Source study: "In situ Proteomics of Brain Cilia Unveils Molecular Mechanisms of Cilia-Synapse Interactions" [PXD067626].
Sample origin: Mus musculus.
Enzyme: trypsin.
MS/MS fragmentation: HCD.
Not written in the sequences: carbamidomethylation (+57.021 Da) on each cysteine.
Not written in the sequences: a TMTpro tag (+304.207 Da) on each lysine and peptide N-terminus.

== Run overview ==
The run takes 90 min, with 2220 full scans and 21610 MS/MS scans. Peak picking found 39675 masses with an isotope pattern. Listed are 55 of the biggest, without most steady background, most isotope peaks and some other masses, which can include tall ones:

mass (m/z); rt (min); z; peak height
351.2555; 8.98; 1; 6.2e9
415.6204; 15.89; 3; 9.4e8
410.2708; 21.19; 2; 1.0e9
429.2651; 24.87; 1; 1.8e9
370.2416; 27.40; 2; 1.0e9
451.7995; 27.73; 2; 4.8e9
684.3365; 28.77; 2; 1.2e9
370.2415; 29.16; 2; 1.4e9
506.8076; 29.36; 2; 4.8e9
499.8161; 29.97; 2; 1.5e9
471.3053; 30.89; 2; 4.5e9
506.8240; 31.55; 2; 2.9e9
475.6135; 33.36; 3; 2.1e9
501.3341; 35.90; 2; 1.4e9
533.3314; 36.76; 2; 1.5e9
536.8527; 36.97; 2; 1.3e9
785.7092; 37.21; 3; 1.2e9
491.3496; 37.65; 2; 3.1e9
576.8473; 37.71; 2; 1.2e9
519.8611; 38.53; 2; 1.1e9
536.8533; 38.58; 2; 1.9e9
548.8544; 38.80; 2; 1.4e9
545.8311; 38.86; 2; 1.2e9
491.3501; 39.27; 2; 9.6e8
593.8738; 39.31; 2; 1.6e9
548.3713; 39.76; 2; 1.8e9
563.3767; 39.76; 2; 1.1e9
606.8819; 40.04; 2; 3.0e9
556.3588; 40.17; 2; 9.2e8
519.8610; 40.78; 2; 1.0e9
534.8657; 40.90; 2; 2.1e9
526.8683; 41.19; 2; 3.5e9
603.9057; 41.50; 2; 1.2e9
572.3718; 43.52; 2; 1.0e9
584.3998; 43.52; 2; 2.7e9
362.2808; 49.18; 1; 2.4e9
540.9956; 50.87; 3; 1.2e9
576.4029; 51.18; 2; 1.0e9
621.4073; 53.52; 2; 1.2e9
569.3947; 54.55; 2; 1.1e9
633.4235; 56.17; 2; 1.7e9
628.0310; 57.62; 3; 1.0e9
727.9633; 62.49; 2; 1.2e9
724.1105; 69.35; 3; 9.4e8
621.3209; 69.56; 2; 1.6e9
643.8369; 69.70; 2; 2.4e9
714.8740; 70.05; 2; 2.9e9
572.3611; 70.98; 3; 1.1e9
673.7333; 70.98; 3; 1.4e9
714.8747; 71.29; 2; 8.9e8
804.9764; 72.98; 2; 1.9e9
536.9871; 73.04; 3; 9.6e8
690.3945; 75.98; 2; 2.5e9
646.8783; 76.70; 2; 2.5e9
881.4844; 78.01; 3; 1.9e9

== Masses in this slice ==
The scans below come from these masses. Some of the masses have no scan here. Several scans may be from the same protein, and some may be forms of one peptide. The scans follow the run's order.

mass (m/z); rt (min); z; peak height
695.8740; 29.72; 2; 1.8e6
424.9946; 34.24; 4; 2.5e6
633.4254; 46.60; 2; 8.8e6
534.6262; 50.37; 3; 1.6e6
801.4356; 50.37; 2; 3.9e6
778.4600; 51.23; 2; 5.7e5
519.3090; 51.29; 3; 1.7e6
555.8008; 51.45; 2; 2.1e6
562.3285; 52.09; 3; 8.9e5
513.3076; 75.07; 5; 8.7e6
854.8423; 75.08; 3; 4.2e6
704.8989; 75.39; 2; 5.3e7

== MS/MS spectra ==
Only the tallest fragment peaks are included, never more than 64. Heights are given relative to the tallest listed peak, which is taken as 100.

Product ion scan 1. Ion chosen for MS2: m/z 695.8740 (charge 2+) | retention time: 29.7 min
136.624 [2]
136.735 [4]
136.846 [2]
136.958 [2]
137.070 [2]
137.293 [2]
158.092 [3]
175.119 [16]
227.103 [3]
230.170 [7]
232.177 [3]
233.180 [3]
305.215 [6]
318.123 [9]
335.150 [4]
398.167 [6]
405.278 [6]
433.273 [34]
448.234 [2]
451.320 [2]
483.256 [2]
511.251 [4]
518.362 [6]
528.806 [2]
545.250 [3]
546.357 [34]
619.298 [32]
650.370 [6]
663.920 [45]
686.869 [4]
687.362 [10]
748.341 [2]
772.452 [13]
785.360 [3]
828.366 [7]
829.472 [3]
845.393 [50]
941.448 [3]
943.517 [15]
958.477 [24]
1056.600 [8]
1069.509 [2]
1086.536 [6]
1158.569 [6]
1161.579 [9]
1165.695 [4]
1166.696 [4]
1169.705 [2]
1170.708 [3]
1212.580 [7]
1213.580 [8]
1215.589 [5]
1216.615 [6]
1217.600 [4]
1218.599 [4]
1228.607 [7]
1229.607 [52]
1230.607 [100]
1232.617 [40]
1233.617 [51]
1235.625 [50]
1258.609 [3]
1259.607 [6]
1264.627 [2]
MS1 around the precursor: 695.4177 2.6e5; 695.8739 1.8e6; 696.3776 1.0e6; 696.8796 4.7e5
Fragment annotation: 175.119 -> y1, 335.150 -> y2, 448.234 -> y3, 619.298 -> y5, 748.341 -> y6, 845.393 -> y7, 958.477 -> y8, 433.273 -> b1, 546.357 -> b2, 772.452 -> b4, 829.472 -> b5, 943.517 -> b6, 1056.600 -> b7, 158.092 -> y1-NH3, 318.123 -> y2-NH3, 545.250 -> y4-NH3, 828.366 -> y7-NH3, 941.448 -> y8-NH3, 405.278 -> a1, 518.362 -> a2, 686.869 -> precursor-H2O²⁺, 687.362 -> precursor-NH3²⁺, 398.167 -> int(PEGN), 511.251 -> int(PEGNI), 305.215 -> whole tag
Best match: QLPEGNICR
P(correct): 0.99
Alternative assignments: -

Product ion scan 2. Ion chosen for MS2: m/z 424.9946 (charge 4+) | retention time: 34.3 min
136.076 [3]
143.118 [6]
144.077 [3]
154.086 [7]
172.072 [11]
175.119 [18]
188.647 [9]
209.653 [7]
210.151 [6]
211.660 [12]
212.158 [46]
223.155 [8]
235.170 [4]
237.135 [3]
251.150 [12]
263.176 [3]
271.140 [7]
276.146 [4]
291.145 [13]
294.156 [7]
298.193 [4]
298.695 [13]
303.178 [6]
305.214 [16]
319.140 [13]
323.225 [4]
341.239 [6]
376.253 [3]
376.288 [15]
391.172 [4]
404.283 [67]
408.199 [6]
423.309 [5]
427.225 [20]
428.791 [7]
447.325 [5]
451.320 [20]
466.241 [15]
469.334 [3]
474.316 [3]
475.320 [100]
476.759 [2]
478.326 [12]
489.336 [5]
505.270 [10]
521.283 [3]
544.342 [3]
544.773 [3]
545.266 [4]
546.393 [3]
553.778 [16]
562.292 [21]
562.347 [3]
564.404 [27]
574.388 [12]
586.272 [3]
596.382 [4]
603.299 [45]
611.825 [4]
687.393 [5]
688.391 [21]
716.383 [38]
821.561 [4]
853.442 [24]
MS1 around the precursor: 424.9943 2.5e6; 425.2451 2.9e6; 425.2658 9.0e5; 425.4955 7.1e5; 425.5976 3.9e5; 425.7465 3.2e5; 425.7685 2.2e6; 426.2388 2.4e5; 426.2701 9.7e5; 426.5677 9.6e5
Fragment annotation: 175.119 -> y1, 303.178 -> y2, 466.241 -> y3, 603.299 -> y4, 716.383 -> y5, 853.442 -> y6, 427.225 -> y6²⁺, 476.759 -> y7²⁺, 505.270 -> y8²⁺, 562.292 -> y9²⁺, 611.825 -> y10²⁺, 404.283 -> b1, 475.320 -> b2, 574.388 -> b3, 586.272 -> y4-NH3, 553.778 -> y9-NH3²⁺, 376.288 -> a1, 447.325 -> a2, 546.393 -> a3, 144.077 -> int(NG-CO), 172.072 -> int(NG), 223.155 -> int(HL-CO), 237.135 -> int(VH), 251.150 -> int(HL), 271.140 -> int(VNG), 294.156 -> int(GVH), 408.199 -> int(NGVH), 136.076 -> imm. Y, 305.214 -> whole tag
Best match: VAVNGVHLHYQR
P(correct): 0.99
Alternative assignments: -

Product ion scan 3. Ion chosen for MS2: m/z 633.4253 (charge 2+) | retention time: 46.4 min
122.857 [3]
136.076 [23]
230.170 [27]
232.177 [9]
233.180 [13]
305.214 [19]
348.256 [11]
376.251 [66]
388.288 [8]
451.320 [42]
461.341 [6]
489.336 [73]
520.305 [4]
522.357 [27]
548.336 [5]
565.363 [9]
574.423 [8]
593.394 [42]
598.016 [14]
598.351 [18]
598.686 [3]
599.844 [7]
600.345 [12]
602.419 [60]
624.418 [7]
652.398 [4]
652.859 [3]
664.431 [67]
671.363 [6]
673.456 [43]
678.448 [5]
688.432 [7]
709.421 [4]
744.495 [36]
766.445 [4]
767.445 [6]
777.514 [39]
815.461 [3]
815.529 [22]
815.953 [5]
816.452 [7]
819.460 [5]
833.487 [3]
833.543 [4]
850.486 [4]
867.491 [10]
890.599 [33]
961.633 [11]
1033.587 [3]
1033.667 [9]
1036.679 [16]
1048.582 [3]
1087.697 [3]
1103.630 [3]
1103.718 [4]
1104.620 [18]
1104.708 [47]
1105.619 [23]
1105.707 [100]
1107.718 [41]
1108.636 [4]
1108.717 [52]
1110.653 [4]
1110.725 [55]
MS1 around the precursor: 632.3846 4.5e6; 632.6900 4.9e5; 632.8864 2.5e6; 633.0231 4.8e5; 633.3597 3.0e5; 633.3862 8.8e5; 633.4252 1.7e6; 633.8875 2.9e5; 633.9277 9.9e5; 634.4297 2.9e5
Fragment annotation: 451.320 -> y1, 522.357 -> y2, 593.394 -> y3, 664.431 -> y4, 777.514 -> y5, 890.599 -> y6, 376.251 -> b1, 489.336 -> b2, 602.419 -> b3, 673.456 -> b4, 744.495 -> b5, 815.529 -> b6, 348.256 -> a1, 461.341 -> a2, 574.423 -> a3, 624.418 -> precursor-H2O²⁺, 305.214 -> whole tag
Best match: ALIAAAK
P(correct): 0.95
Alternative assignments: -

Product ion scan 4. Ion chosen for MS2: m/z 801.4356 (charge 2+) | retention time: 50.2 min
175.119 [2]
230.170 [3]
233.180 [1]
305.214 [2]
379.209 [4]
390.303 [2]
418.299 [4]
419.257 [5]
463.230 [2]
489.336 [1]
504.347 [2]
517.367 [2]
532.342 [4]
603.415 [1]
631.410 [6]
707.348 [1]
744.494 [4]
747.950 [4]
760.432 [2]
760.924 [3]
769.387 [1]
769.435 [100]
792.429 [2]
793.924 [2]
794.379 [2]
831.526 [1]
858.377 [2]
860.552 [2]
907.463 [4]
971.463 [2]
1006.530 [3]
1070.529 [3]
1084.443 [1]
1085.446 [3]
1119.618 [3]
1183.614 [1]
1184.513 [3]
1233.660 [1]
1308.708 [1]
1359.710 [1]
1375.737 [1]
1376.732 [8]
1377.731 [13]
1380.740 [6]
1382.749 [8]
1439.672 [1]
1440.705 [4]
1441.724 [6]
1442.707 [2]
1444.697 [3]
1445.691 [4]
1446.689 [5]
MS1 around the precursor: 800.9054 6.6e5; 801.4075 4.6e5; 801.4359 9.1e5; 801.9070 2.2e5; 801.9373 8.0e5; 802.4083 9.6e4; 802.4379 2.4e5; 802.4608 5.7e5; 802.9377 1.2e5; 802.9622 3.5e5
Fragment annotation: 175.119 -> y1, 858.377 -> y8, 971.463 -> y9, 1070.529 -> y10, 1183.614 -> y11, 419.257 -> b1, 532.342 -> b2, 631.410 -> b3, 744.494 -> b4, 831.526 -> b5, 707.348 -> y7-CH4SO, 794.379 -> y8-CH4SO, 907.463 -> y9-CH4SO, 1006.530 -> y10-CH4SO, 1119.618 -> y11-CH4SO, 504.347 -> a2, 603.415 -> a3, 769.435 -> precursor-CH4SO²⁺, 792.429 -> precursor-H2O²⁺, 305.214 -> whole tag
Best match: NIVLSGGSTM[Oxidation]FR
P(correct): 0.90
Alternative assignments: -

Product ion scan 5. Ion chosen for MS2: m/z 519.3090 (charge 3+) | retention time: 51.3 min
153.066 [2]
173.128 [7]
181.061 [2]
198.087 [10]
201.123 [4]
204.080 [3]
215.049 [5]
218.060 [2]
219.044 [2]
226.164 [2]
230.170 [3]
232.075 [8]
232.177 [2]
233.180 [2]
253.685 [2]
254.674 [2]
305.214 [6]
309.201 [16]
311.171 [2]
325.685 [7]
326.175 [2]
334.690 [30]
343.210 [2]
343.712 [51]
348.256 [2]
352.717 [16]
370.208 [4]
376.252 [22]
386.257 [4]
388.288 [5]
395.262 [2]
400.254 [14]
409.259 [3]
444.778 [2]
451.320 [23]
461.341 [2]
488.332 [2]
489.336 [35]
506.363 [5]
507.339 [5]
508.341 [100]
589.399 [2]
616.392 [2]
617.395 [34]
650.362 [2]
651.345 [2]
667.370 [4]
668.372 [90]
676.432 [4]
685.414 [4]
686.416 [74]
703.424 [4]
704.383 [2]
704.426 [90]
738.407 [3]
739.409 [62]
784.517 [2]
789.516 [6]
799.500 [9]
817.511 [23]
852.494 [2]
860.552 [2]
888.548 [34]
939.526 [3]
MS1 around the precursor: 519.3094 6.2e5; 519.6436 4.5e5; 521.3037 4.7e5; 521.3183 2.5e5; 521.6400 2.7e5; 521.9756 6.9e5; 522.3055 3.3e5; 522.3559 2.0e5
Fragment annotation: 451.320 -> y1, 226.164 -> y1²⁺, 508.341 -> y2, 254.674 -> y2²⁺, 668.372 -> y3, 334.690 -> y3²⁺, 739.409 -> y4, 370.208 -> y4²⁺, 852.494 -> y5, 939.526 -> y6, 376.252 -> b1, 489.336 -> b2, 617.395 -> b3, 704.426 -> b4, 817.511 -> b5, 888.548 -> b6, 650.362 -> y3-H2O, 651.345 -> y3-NH3, 326.175 -> y3-NH3²⁺, 686.416 -> b4-H2O, 799.500 -> b5-H2O, 348.256 -> a1, 461.341 -> a2, 589.399 -> a3, 676.432 -> a4, 789.516 -> a5, 860.552 -> a6, 173.128 -> int(SL-CO), 201.123 -> int(SL), 204.080 -> int(AC-CO), 218.060 -> int(CG), 232.075 -> int(AC), 305.214 -> whole tag
Best match: ALQSLACGK
P(correct): 0.99
Alternative assignments: -

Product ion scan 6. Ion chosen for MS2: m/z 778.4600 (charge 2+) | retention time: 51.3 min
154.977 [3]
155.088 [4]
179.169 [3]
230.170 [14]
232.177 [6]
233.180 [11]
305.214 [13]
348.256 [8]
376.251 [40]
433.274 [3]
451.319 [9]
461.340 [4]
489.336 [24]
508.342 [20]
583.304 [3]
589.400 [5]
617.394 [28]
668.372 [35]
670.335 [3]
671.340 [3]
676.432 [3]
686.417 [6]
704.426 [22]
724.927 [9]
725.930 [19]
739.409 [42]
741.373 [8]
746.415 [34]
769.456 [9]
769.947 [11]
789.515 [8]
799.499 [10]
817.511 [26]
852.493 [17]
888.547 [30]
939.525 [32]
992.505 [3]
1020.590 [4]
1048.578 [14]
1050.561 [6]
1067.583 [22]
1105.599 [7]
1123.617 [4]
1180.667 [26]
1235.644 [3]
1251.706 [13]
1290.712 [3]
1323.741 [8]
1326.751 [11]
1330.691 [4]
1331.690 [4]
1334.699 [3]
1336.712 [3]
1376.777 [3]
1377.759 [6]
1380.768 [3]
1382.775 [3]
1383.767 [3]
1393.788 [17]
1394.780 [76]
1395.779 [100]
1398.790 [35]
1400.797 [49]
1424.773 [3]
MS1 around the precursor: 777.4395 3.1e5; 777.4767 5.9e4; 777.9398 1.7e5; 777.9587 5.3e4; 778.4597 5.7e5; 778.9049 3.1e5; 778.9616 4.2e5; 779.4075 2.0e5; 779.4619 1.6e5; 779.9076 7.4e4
The same neutral mass as scan 5, in a different charge state and at about the same time. The peaks in common include that scan's b5, b6, y1, y2, y3, y4, y5 and y6.
Fragment annotation: 451.319 -> y1, 508.342 -> y2, 668.372 -> y3, 739.409 -> y4, 852.493 -> y5, 939.525 -> y6, 1067.583 -> y7, 1180.667 -> y8, 376.251 -> b1, 489.336 -> b2, 617.394 -> b3, 704.426 -> b4, 817.511 -> b5, 888.547 -> b6, 1048.578 -> b7, 1105.599 -> b8, 1050.561 -> y7-NH3, 686.417 -> b4-H2O, 799.499 -> b5-H2O, 348.256 -> a1, 461.340 -> a2, 589.400 -> a3, 676.432 -> a4, 789.515 -> a5, 1020.590 -> a7, 769.456 -> precursor-H2O²⁺, 769.947 -> precursor-NH3²⁺, 305.214 -> whole tag
Best match: ALQSLACGK
P(correct): 0.99
Alternative assignments: -

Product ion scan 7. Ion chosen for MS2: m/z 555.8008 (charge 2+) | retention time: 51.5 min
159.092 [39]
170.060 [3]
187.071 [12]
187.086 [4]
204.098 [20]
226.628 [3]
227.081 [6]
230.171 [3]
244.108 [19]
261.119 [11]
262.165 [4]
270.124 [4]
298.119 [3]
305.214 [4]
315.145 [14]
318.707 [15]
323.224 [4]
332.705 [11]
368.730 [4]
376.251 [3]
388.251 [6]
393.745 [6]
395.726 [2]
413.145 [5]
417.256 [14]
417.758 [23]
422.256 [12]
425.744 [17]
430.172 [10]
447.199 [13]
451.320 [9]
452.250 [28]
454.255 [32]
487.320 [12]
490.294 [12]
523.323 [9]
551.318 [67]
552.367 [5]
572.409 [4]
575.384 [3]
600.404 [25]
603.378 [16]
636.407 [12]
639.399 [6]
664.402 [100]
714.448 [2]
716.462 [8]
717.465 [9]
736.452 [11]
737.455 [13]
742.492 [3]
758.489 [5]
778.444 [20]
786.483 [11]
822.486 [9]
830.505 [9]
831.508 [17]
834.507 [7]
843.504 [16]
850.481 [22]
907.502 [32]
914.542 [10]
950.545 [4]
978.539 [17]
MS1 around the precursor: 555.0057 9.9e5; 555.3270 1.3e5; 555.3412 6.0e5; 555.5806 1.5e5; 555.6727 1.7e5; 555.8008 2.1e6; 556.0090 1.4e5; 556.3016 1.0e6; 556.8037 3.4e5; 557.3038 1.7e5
Fragment annotation: 204.098 -> y2, 261.119 -> y3, 447.199 -> y4, 452.250 -> b1, 551.318 -> b2, 664.402 -> b3, 850.481 -> b4, 907.502 -> b5, 978.539 -> b6, 187.071 -> y2-NH3, 430.172 -> y4-NH3, 487.320 -> b2-CH4SO, 600.404 -> b3-CH4SO, 786.483 -> b4-CH4SO, 843.504 -> b5-CH4SO, 914.542 -> b6-CH4SO, 523.323 -> a2, 636.407 -> a3, 822.486 -> a4, 950.545 -> a6, 244.108 -> int(WG), 315.145 -> int(WGA), 159.092 -> imm. W, 305.214 -> whole tag
Best match: M[Oxidation]VIWGAN
P(correct): 0.99
Alternative assignments: -

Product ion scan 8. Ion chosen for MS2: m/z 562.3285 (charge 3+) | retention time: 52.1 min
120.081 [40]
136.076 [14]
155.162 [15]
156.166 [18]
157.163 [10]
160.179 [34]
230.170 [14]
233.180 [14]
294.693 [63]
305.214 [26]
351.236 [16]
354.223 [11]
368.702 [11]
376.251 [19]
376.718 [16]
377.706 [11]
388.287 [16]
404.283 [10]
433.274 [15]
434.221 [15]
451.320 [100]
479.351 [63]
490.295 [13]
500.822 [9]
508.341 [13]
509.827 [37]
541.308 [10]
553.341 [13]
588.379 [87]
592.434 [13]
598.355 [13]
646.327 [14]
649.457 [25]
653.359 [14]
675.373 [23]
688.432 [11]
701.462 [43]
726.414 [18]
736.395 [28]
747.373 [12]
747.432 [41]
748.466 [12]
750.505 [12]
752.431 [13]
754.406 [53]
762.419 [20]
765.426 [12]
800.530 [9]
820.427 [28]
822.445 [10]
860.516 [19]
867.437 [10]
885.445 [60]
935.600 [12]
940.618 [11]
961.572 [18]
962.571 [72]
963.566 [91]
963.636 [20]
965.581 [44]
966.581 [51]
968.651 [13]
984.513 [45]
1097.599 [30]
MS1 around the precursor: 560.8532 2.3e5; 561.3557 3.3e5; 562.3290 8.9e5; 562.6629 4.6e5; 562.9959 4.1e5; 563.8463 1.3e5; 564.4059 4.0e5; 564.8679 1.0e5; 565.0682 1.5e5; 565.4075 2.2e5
Fragment annotation: 451.320 -> y1, 588.379 -> y2, 294.693 -> y2²⁺, 701.462 -> y3, 351.236 -> y3²⁺, 800.530 -> y4, 490.295 -> b2, 653.359 -> b3, 754.406 -> b4, 885.445 -> b5, 984.513 -> b6, 1097.599 -> b7, 736.395 -> b4-H2O, 867.437 -> b5-H2O, 726.414 -> a4, 136.076 -> imm. Y, 305.214 -> whole tag
Best match: NAYTMVLHK
P(correct): 0.98
Alternative assignments: -

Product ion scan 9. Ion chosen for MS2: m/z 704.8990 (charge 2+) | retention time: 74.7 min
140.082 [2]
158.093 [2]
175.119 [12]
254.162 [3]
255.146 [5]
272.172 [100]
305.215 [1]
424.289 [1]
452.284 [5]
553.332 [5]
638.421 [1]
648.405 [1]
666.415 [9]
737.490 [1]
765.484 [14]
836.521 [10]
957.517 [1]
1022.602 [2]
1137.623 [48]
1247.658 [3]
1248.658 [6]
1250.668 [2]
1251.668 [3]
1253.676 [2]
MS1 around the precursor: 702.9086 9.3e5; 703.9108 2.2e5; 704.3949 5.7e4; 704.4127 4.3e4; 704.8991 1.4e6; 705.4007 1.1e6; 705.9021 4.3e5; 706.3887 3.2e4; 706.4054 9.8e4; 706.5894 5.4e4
Fragment annotation: 175.119 -> y1, 272.172 -> y2, 957.517 -> y8, 452.284 -> b1, 553.332 -> b2, 666.415 -> b3, 765.484 -> b4, 836.521 -> b5, 1022.602 -> b6, 1137.623 -> b7, 158.093 -> y1-NH3, 254.162 -> y2-H2O, 255.146 -> y2-NH3, 648.405 -> b3-H2O, 424.289 -> a1, 638.421 -> a3, 737.490 -> a4, 305.215 -> whole tag
Best match: FTLVAWDPR
P(correct): 0.99
Alternative assignments: -

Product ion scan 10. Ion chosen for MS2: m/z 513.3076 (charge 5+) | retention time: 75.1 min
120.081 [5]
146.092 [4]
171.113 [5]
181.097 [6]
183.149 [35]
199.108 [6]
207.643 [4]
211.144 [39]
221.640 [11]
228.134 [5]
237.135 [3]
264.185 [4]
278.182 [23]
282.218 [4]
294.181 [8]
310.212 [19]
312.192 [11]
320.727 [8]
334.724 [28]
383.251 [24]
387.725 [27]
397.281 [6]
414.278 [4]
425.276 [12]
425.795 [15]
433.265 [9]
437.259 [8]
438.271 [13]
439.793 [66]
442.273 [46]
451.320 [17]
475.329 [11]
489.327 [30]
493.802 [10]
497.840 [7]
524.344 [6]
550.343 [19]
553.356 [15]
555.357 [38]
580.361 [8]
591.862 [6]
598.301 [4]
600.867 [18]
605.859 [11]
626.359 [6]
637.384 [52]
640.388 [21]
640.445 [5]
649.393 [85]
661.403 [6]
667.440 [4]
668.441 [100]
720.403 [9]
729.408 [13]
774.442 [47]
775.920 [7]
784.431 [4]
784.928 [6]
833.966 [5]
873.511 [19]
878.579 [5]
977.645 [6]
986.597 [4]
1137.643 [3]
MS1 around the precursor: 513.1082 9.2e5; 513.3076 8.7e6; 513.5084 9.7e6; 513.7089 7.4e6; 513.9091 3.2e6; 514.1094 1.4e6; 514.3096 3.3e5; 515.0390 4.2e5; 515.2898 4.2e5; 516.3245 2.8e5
Fragment annotation: 451.320 -> y1, 580.361 -> y2, 637.384 -> y3, 774.442 -> y4, 387.725 -> y4²⁺, 873.511 -> y5, 437.259 -> y5²⁺, 986.597 -> y6, 493.802 -> y6²⁺, 550.343 -> y7²⁺, 600.867 -> y8²⁺, 649.393 -> y9²⁺, 433.265 -> y9³⁺, 729.408 -> y10²⁺, 442.273 -> b1, 221.640 -> b1²⁺, 555.357 -> b2, 278.182 -> b2²⁺, 668.441 -> b3, 334.724 -> b3²⁺, 383.251 -> b4²⁺, 878.579 -> b5, 439.793 -> b5²⁺, 977.645 -> b6, 489.327 -> b6²⁺, 553.356 -> b7²⁺, 591.862 -> y8-H2O²⁺, 640.388 -> y9-H2O²⁺, 720.403 -> y10-H2O²⁺, 784.431 -> y11-H2O²⁺, 784.928 -> y11-NH3²⁺, 833.966 -> y12-H2O²⁺, 414.278 -> a1, 640.445 -> a3, 171.113 -> int(PT-CO), 181.097 -> int(PT-H2O), 183.149 -> int(LP-CO), 199.108 -> int(PT), 211.144 -> int(LP), 228.134 -> int(VQ), 237.135 -> int(VH), 294.181 -> int(PTL-H2O), 310.212 -> int(PLV), 312.192 -> int(PTL), 425.276 -> int(PTLI), 438.271 -> int(PLVQ), 524.344 -> int(PTLIV), 598.301 -> int(PLVQC), 661.403 -> int(PTLIVH)
Best match: HLLPLVQCPTLIVHGEK
P(correct): 0.99
Alternative assignments: -

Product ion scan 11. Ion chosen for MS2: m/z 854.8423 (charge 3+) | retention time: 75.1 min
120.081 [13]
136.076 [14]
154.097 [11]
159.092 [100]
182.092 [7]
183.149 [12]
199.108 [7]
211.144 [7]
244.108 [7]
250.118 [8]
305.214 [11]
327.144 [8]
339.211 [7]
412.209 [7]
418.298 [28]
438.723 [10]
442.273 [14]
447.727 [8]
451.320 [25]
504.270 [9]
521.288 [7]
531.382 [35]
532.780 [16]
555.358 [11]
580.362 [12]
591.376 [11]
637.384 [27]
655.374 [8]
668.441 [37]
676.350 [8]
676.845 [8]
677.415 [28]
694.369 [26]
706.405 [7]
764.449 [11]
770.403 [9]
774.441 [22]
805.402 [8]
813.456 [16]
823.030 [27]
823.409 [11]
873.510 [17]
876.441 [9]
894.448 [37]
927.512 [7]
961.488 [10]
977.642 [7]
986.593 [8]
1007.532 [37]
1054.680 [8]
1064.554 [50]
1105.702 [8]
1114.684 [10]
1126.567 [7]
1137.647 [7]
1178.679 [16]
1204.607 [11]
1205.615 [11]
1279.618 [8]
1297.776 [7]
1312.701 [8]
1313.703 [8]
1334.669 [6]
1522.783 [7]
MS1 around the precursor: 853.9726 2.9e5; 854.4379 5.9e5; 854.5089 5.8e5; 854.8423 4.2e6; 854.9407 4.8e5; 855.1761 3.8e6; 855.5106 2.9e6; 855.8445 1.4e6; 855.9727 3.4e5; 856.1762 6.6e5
Same neutral mass as scan 10, in a different charge state and at about the same time. Shared peaks include that scan's b3, b6, y1, y2, y3, y4, y5 and y6.
Fragment annotation: 451.320 -> y1, 580.362 -> y2, 637.384 -> y3, 774.441 -> y4, 873.510 -> y5, 986.593 -> y6, 1297.776 -> y9, 442.273 -> b1, 555.358 -> b2, 668.441 -> b3, 977.642 -> b6, 1105.702 -> b7, 305.214 -> whole tag
Best match: HLLPLVQCPTLIVHGEK
P(correct): 0.99
Alternative assignments: -

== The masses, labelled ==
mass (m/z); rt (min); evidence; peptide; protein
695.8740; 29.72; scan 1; QLPEGNICR; Bphl
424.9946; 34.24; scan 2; VAVNGVHLHYQR; Bphl
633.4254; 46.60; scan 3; ALIAAAK; Bphl (or a close relative)
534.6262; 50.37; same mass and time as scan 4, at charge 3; NIVLSGGSTM[Oxidation]FR; Actr3
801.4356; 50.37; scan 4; NIVLSGGSTM[Oxidation]FR; Actr3
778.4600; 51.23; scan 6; ALQSLACGK; Cul3
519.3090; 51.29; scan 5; ALQSLACGK; Cul3
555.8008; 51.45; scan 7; M[Oxidation]VIWGAN; Bphl
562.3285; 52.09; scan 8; NAYTMVLHK; Cul3
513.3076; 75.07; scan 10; HLLPLVQCPTLIVHGEK; Bphl
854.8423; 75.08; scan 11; HLLPLVQCPTLIVHGEK; Bphl
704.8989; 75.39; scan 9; FTLVAWDPR; Bphl

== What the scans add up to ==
- Scans 1, 2, 3, 7, 9, 10 and 11: 6 peptides of Serine hydrolase BPHL (Bphl, Q8R164). These scans cover residues 44-55, 89-97, 145-151, 159-165 and 218-243 of its 291 residues. 1 of the peptides could also come from a close relative.
- Scans 5, 6 and 8: 2 peptides of Cullin-3 (Cul3, Q9JLV5). These scans cover residues 60-68 and 630-638 of its 768 residues.